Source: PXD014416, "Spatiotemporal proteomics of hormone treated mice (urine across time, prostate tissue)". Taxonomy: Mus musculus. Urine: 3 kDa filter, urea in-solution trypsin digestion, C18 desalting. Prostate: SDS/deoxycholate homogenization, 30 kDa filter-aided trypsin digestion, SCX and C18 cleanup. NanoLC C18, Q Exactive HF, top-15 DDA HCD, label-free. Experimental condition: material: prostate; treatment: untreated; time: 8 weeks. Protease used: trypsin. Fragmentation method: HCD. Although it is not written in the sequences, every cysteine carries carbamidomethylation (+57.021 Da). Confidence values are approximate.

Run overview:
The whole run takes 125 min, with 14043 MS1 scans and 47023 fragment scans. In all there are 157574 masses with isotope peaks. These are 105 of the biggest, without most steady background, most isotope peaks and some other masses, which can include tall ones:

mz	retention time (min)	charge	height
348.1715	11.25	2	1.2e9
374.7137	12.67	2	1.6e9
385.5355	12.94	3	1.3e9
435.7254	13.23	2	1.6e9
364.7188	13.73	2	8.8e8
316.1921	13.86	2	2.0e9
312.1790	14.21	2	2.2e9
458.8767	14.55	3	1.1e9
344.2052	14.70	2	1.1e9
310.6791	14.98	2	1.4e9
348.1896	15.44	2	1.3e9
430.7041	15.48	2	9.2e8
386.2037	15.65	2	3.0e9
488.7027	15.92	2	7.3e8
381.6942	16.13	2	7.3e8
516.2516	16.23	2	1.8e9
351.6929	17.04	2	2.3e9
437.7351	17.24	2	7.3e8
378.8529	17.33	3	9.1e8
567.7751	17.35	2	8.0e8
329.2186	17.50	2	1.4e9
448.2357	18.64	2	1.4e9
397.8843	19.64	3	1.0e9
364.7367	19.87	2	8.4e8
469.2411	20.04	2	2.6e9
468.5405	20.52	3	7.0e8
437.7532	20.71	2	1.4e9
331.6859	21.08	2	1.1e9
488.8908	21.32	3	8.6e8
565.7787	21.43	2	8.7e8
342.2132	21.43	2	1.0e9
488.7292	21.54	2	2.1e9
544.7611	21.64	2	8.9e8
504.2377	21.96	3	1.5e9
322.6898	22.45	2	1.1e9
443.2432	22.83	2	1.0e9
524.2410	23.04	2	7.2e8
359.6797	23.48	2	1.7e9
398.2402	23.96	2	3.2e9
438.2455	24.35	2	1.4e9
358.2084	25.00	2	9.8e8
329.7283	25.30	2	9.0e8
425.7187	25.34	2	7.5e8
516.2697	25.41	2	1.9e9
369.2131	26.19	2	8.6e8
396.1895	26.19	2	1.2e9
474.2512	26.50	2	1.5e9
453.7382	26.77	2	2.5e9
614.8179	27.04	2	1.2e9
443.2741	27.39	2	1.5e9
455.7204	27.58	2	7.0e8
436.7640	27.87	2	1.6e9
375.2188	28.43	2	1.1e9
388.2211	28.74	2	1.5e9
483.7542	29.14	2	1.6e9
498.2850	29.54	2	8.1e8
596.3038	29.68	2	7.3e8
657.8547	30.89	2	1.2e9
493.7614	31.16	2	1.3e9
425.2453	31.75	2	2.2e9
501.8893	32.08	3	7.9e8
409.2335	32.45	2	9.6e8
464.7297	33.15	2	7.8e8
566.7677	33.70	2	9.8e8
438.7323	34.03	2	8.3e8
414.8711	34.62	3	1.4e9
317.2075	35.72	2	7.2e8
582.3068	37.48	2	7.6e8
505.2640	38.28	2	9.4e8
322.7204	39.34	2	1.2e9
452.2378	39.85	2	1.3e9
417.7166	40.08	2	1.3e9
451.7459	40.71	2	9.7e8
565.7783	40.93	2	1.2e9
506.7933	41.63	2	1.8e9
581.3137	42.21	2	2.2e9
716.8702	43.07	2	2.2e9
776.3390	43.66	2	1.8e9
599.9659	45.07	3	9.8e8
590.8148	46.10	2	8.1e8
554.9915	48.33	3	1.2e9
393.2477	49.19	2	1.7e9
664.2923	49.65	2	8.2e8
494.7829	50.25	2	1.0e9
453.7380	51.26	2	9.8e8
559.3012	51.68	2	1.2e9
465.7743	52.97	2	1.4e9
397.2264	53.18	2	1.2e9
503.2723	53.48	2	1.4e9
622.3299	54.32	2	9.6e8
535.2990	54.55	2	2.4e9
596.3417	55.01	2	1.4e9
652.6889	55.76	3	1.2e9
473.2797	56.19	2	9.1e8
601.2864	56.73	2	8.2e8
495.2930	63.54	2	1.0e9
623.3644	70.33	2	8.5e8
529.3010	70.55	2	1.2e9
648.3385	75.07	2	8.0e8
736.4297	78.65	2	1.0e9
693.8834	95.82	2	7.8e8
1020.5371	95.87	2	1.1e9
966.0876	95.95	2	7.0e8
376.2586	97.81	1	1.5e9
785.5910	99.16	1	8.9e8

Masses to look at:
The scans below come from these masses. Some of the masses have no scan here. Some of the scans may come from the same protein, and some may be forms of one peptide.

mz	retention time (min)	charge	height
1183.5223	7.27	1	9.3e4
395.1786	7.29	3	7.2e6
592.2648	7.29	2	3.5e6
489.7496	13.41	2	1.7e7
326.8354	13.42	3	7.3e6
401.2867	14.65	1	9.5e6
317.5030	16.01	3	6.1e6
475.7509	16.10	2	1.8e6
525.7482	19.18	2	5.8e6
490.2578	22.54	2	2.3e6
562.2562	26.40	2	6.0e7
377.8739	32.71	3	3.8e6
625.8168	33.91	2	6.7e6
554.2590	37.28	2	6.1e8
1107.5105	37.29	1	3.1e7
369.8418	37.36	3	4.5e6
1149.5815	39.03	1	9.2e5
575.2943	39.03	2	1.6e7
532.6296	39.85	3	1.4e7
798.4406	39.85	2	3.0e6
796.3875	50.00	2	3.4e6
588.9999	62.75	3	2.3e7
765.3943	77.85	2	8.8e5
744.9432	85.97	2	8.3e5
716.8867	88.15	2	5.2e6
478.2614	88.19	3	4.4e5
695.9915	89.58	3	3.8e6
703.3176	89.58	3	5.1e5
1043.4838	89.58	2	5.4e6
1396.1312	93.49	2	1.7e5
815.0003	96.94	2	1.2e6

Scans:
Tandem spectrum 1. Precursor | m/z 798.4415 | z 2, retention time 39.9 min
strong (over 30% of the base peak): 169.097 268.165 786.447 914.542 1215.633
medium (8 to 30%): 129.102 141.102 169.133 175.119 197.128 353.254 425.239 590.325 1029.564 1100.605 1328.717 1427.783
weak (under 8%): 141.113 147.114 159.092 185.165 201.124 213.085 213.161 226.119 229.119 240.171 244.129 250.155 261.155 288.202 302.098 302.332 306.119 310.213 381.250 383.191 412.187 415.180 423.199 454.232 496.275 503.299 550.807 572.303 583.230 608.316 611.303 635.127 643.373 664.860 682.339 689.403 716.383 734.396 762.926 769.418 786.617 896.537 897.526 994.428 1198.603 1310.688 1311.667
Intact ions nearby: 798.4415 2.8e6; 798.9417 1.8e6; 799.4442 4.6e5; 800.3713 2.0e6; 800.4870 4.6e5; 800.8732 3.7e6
What each peak is: 175.12 y1; 288.20 y2; 590.33 y5; 786.45 y7; 914.54 y8; 1029.56 y9; 1100.61 y10; 550.81 y10++; 1215.63 y11; 608.32 y11++; 1328.72 y12; 664.86 y12++; 1427.78 y13; 762.93 y14++; 169.10 b2; 268.17 b3; 381.25 b4; 496.28 b5; 682.34 b7; 769.42 y7-NH3; 896.54 y8-H2O; 1198.60 y11-NH3; 250.16 b3-H2O; 141.10 a2; 240.17 a3; 353.25 a4; 169.13 internal-PV-CO; 185.17 internal-VI-CO; 197.13 internal-PV; 201.12 internal-ID-CO; 213.16 internal-VI; 229.12 internal-ID; 244.13 internal-DK; 302.10 internal-DAD; 310.21 internal-PVI; 415.18 internal-IDAD; 425.24 internal-PVID; 611.30 internal-PVIDAD
Call: APVIDADKPVSSQLR
Posterior probability: 99%
Could also be: none found
Source protein: Cytoplasmic dynein 1 heavy chain 1 (Dync1h1, Q9JHU4)

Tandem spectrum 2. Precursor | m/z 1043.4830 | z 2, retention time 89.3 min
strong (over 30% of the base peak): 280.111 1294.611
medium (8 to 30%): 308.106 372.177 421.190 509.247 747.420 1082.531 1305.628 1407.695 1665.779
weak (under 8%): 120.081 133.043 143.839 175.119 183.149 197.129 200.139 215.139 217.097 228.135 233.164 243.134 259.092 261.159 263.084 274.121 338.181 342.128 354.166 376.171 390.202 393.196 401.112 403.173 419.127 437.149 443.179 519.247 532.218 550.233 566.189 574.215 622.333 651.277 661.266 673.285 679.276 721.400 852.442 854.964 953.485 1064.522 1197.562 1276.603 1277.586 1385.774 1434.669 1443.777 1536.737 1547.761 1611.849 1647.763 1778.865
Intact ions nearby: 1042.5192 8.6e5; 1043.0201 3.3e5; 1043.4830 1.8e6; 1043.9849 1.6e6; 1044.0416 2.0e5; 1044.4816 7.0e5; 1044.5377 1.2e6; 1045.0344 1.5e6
What each peak is: 175.12 y1; 338.18 y2; 509.25 y4; 622.33 y5; 721.40 y6; 852.44 y7; 953.49 y8; 1082.53 y9; 1197.56 y10; 1294.61 y11; 1407.70 y12; 1536.74 y13; 1665.78 y14; 1778.87 y15; 308.11 b2; 421.19 b3; 550.23 b4; 679.28 b5; 1064.52 y9-H2O; 1276.60 y11-H2O; 1277.59 y11-NH3; 1647.76 y14-H2O; 532.22 b4-H2O; 661.27 b5-H2O; 133.04 a1; 280.11 a2; 393.20 a3; 651.28 a5; 215.14 internal-IE-CO; 233.16 internal-FI-CO; 243.13 internal-IE; 259.09 internal-EE; 261.16 internal-FI; 342.13 internal-PDE; 354.17 internal-IEE-H2O; 372.18 internal-IEE; 390.20 internal-FIE; 443.18 internal-PDET; 519.25 internal-FIEE; 574.22 internal-PDETM; 673.29 internal-PDETMV; 120.08 imm(F)
Call: CFIEEIPDETMVIGNYR
Posterior probability: 99%
Could also be: none found
Source protein: Transmembrane emp24 domain-containing protein 9 (Tmed9, Q99KF1) (or a close relative)

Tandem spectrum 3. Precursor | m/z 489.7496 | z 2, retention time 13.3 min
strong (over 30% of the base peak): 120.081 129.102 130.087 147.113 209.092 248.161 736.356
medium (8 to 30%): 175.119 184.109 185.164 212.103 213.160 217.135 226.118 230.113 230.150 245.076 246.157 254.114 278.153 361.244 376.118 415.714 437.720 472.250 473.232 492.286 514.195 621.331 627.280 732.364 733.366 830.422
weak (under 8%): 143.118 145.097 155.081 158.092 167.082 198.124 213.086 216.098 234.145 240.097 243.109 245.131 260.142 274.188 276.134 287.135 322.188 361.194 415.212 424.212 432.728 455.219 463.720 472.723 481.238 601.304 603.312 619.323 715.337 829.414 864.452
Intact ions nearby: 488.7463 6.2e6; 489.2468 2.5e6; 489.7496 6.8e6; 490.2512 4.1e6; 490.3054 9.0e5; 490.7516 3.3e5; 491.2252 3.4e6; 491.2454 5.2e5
What each peak is: 147.11 y1; 248.16 y2; 361.24 y3; 492.29 y4; 621.33 y5; 736.36 y6; 864.45 y7; 432.73 y7++; 129.10 y1-H2O; 130.09 y1-NH3; 230.15 y2-H2O; 603.31 y5-H2O; 424.21 y7-NH3++; 226.12 b2-NH3; 481.24 parent-NH3++; 376.12 internal-DEM
Call: NKDEMLTK
Posterior probability: 99%
Could also be: none found
Source protein: Reticulocalbin-1 (Rcn1, Q05186)

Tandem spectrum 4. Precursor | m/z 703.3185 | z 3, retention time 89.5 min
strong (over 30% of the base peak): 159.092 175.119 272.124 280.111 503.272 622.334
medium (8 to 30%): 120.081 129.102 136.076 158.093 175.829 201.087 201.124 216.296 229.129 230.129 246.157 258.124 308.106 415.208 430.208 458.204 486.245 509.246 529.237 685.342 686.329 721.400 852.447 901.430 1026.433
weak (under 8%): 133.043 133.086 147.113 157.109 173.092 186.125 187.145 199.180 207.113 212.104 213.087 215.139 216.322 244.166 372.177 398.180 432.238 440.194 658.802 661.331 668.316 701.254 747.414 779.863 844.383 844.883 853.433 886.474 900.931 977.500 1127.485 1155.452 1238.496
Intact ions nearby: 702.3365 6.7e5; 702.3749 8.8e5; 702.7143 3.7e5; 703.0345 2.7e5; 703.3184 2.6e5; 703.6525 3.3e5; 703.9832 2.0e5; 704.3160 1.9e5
Relative to scan 2, this peptide measures about 21.98 Da heavier. The peaks in common include scan 2's b2, y1, y4, y5, y6 and y7.
What each peak is: 175.12 y1; 509.25 y4; 622.33 y5; 721.40 y6; 852.45 y7; 658.80 y11++; 779.86 y13++; 844.38 y14++; 900.93 y15++; 308.11 b2; 1026.43 b8; 1155.45 b9; 157.11 y1-H2O; 158.09 y1-NH3; 1238.50 b10-H2O; 133.04 a1; 280.11 a2; 372.18 internal-IEE; 120.08 imm(F); 136.08 imm(Y); 844.88 y14++ isotope
Call: CFIEEIPDETMVIGNYR with a sodium ion in place of a proton (+21.982 Da); the site is not settled
Posterior probability: 90%
Could also be: none found
Source protein: Transmembrane emp24 domain-containing protein 9 (Tmed9, Q99KF1) (or a close relative)

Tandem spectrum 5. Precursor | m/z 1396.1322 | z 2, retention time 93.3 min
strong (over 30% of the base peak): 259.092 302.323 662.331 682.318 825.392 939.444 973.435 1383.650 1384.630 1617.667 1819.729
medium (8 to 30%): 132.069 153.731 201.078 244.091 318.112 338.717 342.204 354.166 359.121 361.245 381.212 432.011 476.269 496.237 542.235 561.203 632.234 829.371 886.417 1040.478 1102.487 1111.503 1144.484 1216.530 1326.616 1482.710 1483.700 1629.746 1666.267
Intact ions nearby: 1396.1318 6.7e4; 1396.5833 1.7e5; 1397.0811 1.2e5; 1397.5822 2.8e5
What each peak is: 361.25 y3; 476.27 y4; 662.33 y6; 825.39 y7; 939.44 y8; 1040.48 y9; 1326.62 y12; 1383.65 y13; 1482.71 y14; 1629.75 y15; 259.09 b2; 1144.48 y20-H2O++; 354.17 b3-H2O; 342.20 internal-ILD
Call: EEILDNWNM[+15.9949]FVGSQATNYGEDLTK isolated at M+1
Posterior probability: 80%
Could also be: none found
Source protein: Reticulocalbin-1 (Rcn1, Q05186), if the peptide is right

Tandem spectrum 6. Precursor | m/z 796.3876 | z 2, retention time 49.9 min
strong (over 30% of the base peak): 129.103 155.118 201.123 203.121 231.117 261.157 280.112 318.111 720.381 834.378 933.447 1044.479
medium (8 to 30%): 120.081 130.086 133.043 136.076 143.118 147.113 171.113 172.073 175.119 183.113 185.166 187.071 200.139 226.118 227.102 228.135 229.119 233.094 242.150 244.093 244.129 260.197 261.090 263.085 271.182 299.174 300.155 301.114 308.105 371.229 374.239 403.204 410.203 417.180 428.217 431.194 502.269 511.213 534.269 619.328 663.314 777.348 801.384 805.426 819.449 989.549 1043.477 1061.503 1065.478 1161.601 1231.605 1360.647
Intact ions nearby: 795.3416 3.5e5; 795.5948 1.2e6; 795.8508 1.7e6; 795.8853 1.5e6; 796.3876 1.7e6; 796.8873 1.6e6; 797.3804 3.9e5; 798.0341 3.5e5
What each peak is: 147.11 y1; 260.20 y2; 619.33 y5; 720.38 y6; 819.45 y7; 989.55 y9; 1161.60 y11; 229.12 b2; 129.10 y1-H2O; 130.09 y1-NH3; 371.23 y3-H2O; 201.12 a2
Call: IDSDGDGLVTTEELK
Posterior probability: 99%
Could also be: none found
Source protein: Reticulocalbin-1 (Rcn1, Q05186)
Apparently also in the isolation window: VMEGLQVGNECLNK (2+), giving 231.12 b2; 261.16 y2; 374.24 y3; 417.18 b4; 534.27 y4; 663.31 y5; 834.38 y7; 933.45 y8; 1061.50 y9; 1231.61 y11; 1360.65 y12

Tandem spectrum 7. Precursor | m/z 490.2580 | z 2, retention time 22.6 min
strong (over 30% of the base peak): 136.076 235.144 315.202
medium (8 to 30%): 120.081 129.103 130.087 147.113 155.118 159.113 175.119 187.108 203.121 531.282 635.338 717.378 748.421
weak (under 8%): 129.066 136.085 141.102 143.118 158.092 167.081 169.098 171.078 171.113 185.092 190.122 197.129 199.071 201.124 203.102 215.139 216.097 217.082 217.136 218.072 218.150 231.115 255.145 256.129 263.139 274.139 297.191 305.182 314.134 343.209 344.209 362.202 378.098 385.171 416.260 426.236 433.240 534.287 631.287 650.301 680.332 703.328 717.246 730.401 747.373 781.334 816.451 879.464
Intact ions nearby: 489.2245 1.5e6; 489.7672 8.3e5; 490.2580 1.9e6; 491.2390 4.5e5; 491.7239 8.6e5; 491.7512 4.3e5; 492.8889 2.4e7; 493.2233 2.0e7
What each peak is: 147.11 y1; 218.15 y2; 315.20 y3; 531.28 y5; 717.38 y7; 816.45 y8; 263.14 b2; 129.10 y1-H2O; 130.09 y1-NH3; 201.12 y2-NH3; 297.19 y3-H2O; 426.24 y4-H2O; 235.14 a2; 141.10 internal-PA-CO; 159.11 internal-VS-CO; 169.10 internal-PA; 187.11 internal-VS; 199.07 internal-SE-H2O; 217.08 internal-SE; 256.13 internal-SVS-H2O; 274.14 internal-SVS; 314.13 internal-SEP; 385.17 internal-SEPA; 136.08 imm(Y)
Call: YVSVSEPAK
Posterior probability: 99%
Could also be: none found
Source protein: Phospholipase A-2-activating protein (Plaa, P27612)

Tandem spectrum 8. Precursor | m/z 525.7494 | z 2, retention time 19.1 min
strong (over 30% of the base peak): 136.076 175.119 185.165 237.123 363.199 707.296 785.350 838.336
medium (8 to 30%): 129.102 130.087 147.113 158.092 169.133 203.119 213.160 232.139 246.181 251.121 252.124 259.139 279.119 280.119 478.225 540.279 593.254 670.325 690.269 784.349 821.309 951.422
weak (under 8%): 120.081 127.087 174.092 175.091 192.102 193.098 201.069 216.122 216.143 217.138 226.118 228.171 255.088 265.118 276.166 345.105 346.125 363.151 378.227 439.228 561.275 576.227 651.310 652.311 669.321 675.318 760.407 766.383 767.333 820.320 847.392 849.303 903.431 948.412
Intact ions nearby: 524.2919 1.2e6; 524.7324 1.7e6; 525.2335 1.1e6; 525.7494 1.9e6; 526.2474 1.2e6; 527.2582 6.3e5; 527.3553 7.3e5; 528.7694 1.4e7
What each peak is: 175.12 y1; 276.17 y2; 363.20 y3; 478.23 y4; 593.25 y5; 707.30 y6; 838.34 y7; 951.42 y8; 213.16 b2; 158.09 y1-NH3; 259.14 y2-NH3; 576.23 y5-NH3; 690.27 y6-NH3; 820.32 y7-H2O; 821.31 y7-NH3; 185.17 a2; 345.11 internal-NDD
Call: VLMNDDSTR
Posterior probability: 99%
Could also be: none found
Source protein: AUMP (9530002B09Rik, Q9EPV7)

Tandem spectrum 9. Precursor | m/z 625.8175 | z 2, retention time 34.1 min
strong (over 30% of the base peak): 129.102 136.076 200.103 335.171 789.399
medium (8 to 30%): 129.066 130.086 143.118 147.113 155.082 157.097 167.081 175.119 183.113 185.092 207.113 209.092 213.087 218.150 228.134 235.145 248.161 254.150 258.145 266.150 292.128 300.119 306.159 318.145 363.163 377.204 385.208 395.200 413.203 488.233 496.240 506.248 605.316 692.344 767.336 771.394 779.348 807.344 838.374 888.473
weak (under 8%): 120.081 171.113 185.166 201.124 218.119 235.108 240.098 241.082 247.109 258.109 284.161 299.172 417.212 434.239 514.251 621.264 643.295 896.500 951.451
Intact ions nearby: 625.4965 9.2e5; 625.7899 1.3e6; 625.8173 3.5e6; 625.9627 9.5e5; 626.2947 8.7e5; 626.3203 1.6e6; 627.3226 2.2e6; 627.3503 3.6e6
What each peak is: 147.11 y1; 377.20 y3; 506.25 y4; 605.32 y5; 692.34 y6; 789.40 y7; 395.20 y7++; 888.47 y8; 129.07 b2; 200.10 b3; 363.16 b4; 129.10 y1-H2O; 130.09 y1-NH3; 258.15 y2-H2O; 488.23 y4-H2O; 771.39 y7-H2O; 335.17 a4; 157.10 internal-PS-CO; 167.08 internal-PS-H2O; 185.09 internal-PS; 207.11 internal-AY-CO; 235.11 internal-AY; 266.15 internal-VPS-H2O; 284.16 internal-VPS; 292.13 internal-GAY; 413.20 internal-PSVE; 514.25 internal-PSVET; 643.30 internal-PSVETE; 136.08 imm(Y)
Call: AGAYVPSVETEK
Posterior probability: 99%
Could also be: none found
Source protein: AUMP (9530002B09Rik, Q9EPV7)

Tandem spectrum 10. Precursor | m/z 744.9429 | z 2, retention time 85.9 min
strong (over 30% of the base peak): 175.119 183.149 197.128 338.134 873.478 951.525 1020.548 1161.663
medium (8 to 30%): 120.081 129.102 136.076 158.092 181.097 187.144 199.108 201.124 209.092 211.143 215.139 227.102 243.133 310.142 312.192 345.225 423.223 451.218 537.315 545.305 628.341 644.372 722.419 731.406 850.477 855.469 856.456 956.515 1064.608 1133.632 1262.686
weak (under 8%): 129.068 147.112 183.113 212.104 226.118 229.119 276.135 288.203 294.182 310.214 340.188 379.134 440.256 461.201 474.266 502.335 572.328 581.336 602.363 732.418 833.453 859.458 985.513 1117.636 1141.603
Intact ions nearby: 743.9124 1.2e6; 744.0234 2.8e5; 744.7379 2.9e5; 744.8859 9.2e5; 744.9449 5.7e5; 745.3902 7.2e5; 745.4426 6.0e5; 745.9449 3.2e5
What each peak is: 175.12 y1; 288.20 y2; 502.34 y4; 722.42 y6; 850.48 y7; 951.53 y8; 1064.61 y9; 1161.66 y10; 581.34 y10++; 215.14 b2; 158.09 y1-NH3; 833.45 y7-NH3; 572.33 y10-H2O++; 197.13 b2-H2O; 310.21 b3-H2O; 187.14 a2; 294.18 internal-TIP-H2O; 312.19 internal-TIP; 136.08 imm(Y)
Call: ITIPLTQGYTILR
Posterior probability: 99%
Could also be: none found
Source protein: Beta-galactosidase-1-like protein 2 (Glb1l2, Q3UPY5)
Apparently also in the isolation window: EPELFQTVAEGLR (2+), giving 227.10 b2; 345.23 y3; 474.27 y4; 545.31 y5; 644.37 y6; 873.48 y8; 1020.55 y9; 1133.63 y10

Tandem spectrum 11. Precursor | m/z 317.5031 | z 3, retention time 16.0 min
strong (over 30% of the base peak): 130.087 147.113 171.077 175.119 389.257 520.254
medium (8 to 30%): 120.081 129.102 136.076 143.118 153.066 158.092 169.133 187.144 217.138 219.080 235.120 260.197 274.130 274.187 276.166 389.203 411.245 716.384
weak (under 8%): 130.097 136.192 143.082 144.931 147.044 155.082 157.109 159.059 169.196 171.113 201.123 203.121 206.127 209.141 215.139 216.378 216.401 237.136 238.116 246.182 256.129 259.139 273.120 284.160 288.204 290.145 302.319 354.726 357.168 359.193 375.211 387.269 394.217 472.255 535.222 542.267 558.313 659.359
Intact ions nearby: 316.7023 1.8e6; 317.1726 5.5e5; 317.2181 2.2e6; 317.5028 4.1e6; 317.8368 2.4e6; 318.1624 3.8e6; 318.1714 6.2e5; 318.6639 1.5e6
What each peak is: 175.12 y1; 274.19 y2; 411.25 y3; 206.13 y3++; 558.31 y4; 659.36 y5; 716.38 y6; 235.12 b2; 157.11 y1-H2O; 158.09 y1-NH3; 394.22 y3-NH3; 274.13 b3-H2O; 256.13 internal-PGT; 120.08 imm(F)
Call: HPGTFHVR
Posterior probability: 99%
Could also be: none found
Source protein: Beta-defensin 50 (Defb50, Q6TU36)

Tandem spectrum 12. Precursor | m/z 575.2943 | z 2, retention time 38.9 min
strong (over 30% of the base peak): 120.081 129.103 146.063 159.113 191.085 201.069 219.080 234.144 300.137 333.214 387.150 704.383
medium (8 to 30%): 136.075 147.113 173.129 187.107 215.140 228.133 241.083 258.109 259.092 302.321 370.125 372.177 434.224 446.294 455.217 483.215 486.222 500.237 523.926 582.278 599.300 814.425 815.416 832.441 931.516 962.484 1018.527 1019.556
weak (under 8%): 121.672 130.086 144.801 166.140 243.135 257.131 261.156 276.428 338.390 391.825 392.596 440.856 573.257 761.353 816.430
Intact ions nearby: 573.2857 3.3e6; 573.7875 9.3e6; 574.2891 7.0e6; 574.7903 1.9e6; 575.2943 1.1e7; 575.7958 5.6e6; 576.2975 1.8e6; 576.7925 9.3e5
What each peak is: 147.11 y1; 234.14 y2; 333.21 y3; 446.29 y4; 704.38 y6; 832.44 y7; 931.52 y8; 219.08 b2; 129.10 y1-H2O; 130.09 y1-NH3; 814.43 y7-H2O; 815.42 y7-NH3; 201.07 b2-H2O; 300.14 b3-H2O; 191.09 a2; 159.11 internal-SV-CO; 187.11 internal-SV; 215.14 internal-EI-CO; 228.13 internal-VQ; 241.08 internal-EE-H2O; 243.14 internal-EI; 258.11 internal-QE; 259.09 internal-EE; 372.18 internal-EEI; 387.15 internal-QEE; 486.22 internal-VQEE; 500.24 internal-QEEI
Call: MSVQEEIVSK
Posterior probability: 99%
Could also be: none found
Source protein: Cysteine-rich secretory protein 1 (Crisp1, Q03401)

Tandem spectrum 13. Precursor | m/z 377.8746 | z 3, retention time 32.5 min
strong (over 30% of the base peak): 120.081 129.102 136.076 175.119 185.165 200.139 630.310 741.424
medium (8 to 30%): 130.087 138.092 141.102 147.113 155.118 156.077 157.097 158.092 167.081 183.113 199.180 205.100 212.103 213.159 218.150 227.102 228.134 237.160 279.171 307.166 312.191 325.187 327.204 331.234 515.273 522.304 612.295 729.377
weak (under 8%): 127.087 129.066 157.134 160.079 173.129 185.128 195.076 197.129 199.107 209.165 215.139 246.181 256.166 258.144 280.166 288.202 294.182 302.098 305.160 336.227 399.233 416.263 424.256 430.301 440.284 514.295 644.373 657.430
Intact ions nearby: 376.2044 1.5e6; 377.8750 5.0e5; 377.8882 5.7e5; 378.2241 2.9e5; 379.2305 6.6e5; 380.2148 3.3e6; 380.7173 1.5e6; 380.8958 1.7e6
What each peak is: 175.12 y1; 288.20 y2; 258.14 b2; 515.27 b4; 630.31 b5; 729.38 b6; 158.09 y1-NH3; 612.30 b5-H2O
Call: KEEKDVNLR isolated at M+1
Posterior probability: 85%
Could also be: none found
Source protein: Rho guanine nucleotide exchange factor 12 (Arhgef12, Q8R4H2)

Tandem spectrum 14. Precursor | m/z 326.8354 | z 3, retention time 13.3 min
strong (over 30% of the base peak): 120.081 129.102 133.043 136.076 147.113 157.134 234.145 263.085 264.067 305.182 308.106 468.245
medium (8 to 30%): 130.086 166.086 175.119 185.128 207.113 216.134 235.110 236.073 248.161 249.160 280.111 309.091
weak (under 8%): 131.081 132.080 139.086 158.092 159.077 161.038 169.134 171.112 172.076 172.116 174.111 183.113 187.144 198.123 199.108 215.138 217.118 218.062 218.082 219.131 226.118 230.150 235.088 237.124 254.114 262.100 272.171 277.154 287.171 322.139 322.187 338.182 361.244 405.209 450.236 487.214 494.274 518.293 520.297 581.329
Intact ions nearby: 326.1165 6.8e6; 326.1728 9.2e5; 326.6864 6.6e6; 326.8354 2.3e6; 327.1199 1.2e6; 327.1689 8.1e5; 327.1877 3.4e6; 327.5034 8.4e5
Same neutral mass as scan 3, in a different charge state and at about the same time. The peaks in common include scan 3's y1, y2 and y3.
What each peak is: 147.11 y1; 248.16 y2; 361.24 y3; 487.21 b4; 129.10 y1-H2O; 130.09 y1-NH3; 230.15 y2-H2O; 226.12 b2-NH3; 235.11 b4-H2O++
Call: NKDEMLTK
Posterior probability: 90%
Could also be: none found
Source protein: Reticulocalbin-1 (Rcn1, Q05186)

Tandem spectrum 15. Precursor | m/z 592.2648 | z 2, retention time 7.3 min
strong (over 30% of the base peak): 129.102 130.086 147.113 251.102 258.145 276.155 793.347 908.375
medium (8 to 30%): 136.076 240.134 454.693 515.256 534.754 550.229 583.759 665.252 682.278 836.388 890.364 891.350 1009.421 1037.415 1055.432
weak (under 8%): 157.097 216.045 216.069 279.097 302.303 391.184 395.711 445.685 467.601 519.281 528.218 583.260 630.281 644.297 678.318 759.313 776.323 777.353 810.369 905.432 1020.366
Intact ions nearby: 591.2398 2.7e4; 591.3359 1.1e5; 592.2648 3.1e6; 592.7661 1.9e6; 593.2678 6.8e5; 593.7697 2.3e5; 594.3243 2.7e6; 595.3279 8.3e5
What each peak is: 147.11 y1; 276.16 y2; 391.18 y3; 519.28 y4; 395.71 y6++; 905.43 y7; 534.75 y8++; 279.10 b2; 550.23 b4; 665.25 b5; 793.35 b6; 908.38 b7; 454.69 b7++; 1037.42 b8; 129.10 y1-H2O; 130.09 y1-NH3; 258.15 y2-H2O; 776.32 b6-NH3; 890.36 b7-H2O; 891.35 b7-NH3; 445.69 b7-H2O++; 251.10 a2; 1009.42 a8; 583.26 parent-H2O++; 583.76 parent-NH3++; 515.26 internal-DRDK; 136.08 imm(Y)
Call: DYDRDKDEK
Posterior probability: 99%
Could also be: none found
Source protein: Reticulocalbin-1 (Rcn1, Q05186)

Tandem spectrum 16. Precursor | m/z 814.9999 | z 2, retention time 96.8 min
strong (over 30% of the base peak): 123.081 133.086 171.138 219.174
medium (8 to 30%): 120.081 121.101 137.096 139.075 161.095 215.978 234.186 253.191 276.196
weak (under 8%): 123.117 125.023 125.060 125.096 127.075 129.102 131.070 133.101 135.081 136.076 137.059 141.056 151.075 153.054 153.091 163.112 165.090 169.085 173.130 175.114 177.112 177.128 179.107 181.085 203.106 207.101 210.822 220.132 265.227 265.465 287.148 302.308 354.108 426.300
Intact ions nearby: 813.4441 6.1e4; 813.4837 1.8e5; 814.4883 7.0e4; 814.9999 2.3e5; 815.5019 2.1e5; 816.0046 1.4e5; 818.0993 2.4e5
What each peak is: no ion series assigned
Call: no confident match

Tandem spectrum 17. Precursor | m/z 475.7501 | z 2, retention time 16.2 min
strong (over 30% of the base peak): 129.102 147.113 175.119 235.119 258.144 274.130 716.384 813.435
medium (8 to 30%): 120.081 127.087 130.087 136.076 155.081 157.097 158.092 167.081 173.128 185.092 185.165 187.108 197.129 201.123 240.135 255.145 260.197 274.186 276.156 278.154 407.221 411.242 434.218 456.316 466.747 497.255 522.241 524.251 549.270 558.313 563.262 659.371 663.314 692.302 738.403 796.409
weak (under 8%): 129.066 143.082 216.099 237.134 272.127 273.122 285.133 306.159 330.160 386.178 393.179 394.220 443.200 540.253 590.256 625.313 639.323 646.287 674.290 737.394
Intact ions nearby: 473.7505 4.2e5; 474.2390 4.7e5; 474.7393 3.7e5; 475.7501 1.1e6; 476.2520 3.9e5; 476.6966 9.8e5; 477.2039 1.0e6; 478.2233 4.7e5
Same neutral mass as scan 11, in a different charge state and at about the same time. Shared peaks include scan 11's b2, y1, y2, y3, y4, y5 and y6.
What each peak is: 175.12 y1; 274.19 y2; 411.24 y3; 558.31 y4; 659.37 y5; 716.38 y6; 813.44 y7; 407.22 y7++; 235.12 b2; 540.25 b5; 158.09 y1-NH3; 394.22 y3-NH3; 796.41 y7-NH3; 274.13 b3-H2O; 522.24 b5-H2O; 330.16 b6-H2O++; 466.75 parent-H2O++; 127.09 internal-PG-CO; 155.08 internal-PG; 237.13 internal-HV; 285.13 internal-FH; 443.20 internal-GTFH; 639.32 internal-PGTFHV; 120.08 imm(F)
Call: HPGTFHVR
Posterior probability: 99%
Could also be: none found
Source protein: Beta-defensin 50 (Defb50, Q6TU36)

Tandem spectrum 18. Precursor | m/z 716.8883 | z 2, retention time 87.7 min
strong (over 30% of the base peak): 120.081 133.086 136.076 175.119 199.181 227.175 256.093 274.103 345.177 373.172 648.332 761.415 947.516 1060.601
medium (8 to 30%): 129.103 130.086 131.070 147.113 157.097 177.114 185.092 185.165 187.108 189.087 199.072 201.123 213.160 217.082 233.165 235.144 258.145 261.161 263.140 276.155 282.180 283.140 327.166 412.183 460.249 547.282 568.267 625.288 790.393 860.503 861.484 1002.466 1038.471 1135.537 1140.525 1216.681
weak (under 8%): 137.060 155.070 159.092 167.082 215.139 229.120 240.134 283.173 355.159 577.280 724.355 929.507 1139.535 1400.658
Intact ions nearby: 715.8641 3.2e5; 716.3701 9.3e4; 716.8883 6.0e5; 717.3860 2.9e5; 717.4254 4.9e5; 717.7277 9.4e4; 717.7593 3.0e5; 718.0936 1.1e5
What each peak is: 175.12 y1; 460.25 y4; 547.28 y5; 648.33 y6; 761.42 y7; 947.52 y9; 1060.60 y10; 1216.68 y12; 217.08 b2; 274.10 b3; 373.17 b4; 929.51 y9-H2O; 199.07 b2-H2O; 256.09 b3-H2O; 355.16 b4-H2O; 189.09 a2; 345.18 a4; 129.10 internal-GV-CO; 157.10 internal-GV; 185.17 internal-VI-CO; 187.11 internal-SV; 201.12 internal-IS; 213.16 internal-VI; 215.14 internal-LT; 229.12 internal-LD; 240.13 internal-TGV-H2O; 258.15 internal-TGV
Call: DTGVISVLTSGLDR
Posterior probability: 99%
Could also be: none found
Source protein: Cadherin-1 (Cdh1, P09803)

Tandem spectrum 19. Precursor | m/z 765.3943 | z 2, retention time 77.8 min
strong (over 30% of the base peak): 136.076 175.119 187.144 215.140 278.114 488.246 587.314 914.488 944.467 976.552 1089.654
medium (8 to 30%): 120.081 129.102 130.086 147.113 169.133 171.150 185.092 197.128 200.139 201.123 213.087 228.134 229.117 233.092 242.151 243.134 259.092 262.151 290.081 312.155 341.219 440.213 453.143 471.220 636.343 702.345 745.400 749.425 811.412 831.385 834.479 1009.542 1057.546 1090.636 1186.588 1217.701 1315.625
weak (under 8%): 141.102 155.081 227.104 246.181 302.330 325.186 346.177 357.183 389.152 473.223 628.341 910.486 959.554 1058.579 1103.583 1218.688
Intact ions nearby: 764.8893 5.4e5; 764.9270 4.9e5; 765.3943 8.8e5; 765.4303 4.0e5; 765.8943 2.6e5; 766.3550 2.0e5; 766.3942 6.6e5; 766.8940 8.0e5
What each peak is: 175.12 y1; 262.15 y2; 488.25 y4; 587.31 y5; 702.35 y6; 831.39 y7; 944.47 y8; 1057.55 y9; 1186.59 y10; 1315.63 y11; 215.14 b2; 473.22 b4; 471.22 y4-NH3; 197.13 b2-H2O; 187.14 a2; 312.16 internal-DVP
Call: TLEEILEDVPESR
Posterior probability: 90%
Could also be: none found
Source protein: Stimulator of interferon genes protein (Sting1, Q3TBT3)

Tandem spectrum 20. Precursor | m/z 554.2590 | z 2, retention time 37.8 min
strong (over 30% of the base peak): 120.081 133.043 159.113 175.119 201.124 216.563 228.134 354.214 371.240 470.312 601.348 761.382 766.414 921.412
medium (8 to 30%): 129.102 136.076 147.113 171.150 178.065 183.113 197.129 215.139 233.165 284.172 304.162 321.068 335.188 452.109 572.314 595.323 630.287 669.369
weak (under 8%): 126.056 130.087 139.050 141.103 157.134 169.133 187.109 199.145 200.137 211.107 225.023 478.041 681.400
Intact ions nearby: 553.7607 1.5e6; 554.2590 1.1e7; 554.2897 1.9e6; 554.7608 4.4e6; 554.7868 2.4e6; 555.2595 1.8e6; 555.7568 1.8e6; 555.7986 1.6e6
What each peak is: 175.12 y1; 371.24 y3; 470.31 y4; 601.35 y5; 761.38 y6; 921.41 y7; 187.11 b2; 354.21 y3-NH3; 159.11 a2; 169.13 internal-VP-CO; 197.13 internal-VP; 321.07 internal-CC; 452.11 internal-CCM; 133.04 imm(C(cam))
Call: SVCCMVPVR
Posterior probability: 99%
Could also be: none found
Source protein: Beta-defensin 50 (Defb50, Q6TU36)

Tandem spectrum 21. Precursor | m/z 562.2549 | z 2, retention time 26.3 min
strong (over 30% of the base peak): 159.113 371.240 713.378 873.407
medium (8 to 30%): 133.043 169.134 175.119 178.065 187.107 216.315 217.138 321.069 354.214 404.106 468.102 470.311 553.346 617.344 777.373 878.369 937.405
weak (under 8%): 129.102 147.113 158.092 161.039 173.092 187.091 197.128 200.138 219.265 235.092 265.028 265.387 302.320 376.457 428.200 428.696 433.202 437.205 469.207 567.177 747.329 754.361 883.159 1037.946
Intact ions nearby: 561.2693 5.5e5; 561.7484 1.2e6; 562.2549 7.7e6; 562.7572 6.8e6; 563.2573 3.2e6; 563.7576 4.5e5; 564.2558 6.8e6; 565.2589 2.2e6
Relative to scan 20, this peptide measures about 15.99 Da heavier. Recurring here: that scan's b2, y1, y3 and y4. Moved by the same mass: that scan's y5 to 617.34, y6 to 777.37, y7 to 937.41.
What each peak is: 175.12 y1; 371.24 y3; 470.31 y4; 617.34 y5; 777.37 y6; 937.41 y7; 469.21 y7++; 187.11 b2; 158.09 y1-NH3; 354.21 y3-NH3; 553.35 y5-CH4SO; 713.38 y6-CH4SO; 873.41 y7-CH4SO; 437.21 y7-CH4SO++; 159.11 a2; 169.13 internal-VP-CO; 197.13 internal-VP; 321.07 internal-CC; 468.10 internal-CCM[+15.9949]; 567.18 internal-VCCM[+15.9949]; 133.04 imm(C(cam))
Call: SVCCM[+15.9949]VPVR
Posterior probability: 99%
Could also be: none found
Source protein: Beta-defensin 50 (Defb50, Q6TU36)

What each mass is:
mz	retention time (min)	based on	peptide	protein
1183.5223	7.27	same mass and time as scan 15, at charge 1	DYDRDKDEK	Rcn1
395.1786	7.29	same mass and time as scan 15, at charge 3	DYDRDKDEK	Rcn1
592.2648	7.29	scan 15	DYDRDKDEK	Rcn1
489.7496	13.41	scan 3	NKDEMLTK	Rcn1
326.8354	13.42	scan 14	NKDEMLTK	Rcn1
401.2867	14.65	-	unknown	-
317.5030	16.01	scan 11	HPGTFHVR	Defb50
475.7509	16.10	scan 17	HPGTFHVR	Defb50
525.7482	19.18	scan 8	VLMNDDSTR	AUMP (Q9EPV7)
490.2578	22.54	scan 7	YVSVSEPAK	Plaa
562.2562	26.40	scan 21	SVCCM[+15.9949]VPVR	Defb50
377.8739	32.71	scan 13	KEEKDVNLR isolated at M+1	Arhgef12
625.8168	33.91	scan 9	AGAYVPSVETEK	AUMP (Q9EPV7)
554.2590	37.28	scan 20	SVCCMVPVR	Defb50
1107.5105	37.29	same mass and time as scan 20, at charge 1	SVCCMVPVR	Defb50
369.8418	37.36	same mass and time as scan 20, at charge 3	SVCCMVPVR	Defb50
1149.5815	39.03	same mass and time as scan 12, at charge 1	MSVQEEIVSK	Crisp1
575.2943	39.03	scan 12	MSVQEEIVSK	Crisp1
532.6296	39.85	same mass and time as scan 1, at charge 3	APVIDADKPVSSQLR	Dync1h1
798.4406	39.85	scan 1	APVIDADKPVSSQLR	Dync1h1
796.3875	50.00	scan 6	IDSDGDGLVTTEELK	Rcn1
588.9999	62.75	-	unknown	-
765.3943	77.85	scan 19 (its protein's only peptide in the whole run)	TLEEILEDVPESR	Sting1 (rests on one peptide)
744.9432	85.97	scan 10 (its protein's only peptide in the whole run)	ITIPLTQGYTILR	Glb1l2 (rests on one peptide)
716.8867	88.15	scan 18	DTGVISVLTSGLDR	Cdh1
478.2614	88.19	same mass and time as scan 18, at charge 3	DTGVISVLTSGLDR	Cdh1
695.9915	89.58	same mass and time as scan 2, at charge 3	CFIEEIPDETMVIGNYR	Tmed9 (or a close relative)
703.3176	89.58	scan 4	CFIEEIPDETMVIGNYR with a sodium ion in place of a proton (+21.982 Da) (unlocalised)	Tmed9 (or a close relative)
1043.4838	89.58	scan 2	CFIEEIPDETMVIGNYR	Tmed9 (or a close relative)
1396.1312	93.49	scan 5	EEILDNWNM[+15.9949]FVGSQATNYGEDLTK isolated at M+1 (uncertain)	Rcn1, if the peptide is right
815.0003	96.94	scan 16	unknown	-

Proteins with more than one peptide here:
- Scans 3, 6, 14 and 15: 3 peptides of Reticulocalbin-1 (Rcn1, Q05186). These scans cover residues 85-99, 120-128 and 289-296 of its 325 residues. Scan 5 may belong here too.
- Scans 8 and 9: 2 peptides of AUMP (9530002B09Rik, Q9EPV7). These scans cover residues 62-73 and 118-126 of its 135 residues.
- Scans 11, 17, 20 and 21: 2 peptides of Beta-defensin 50 (Defb50, Q6TU36). These scans cover residues 24-31 and 61-69 of its 73 residues.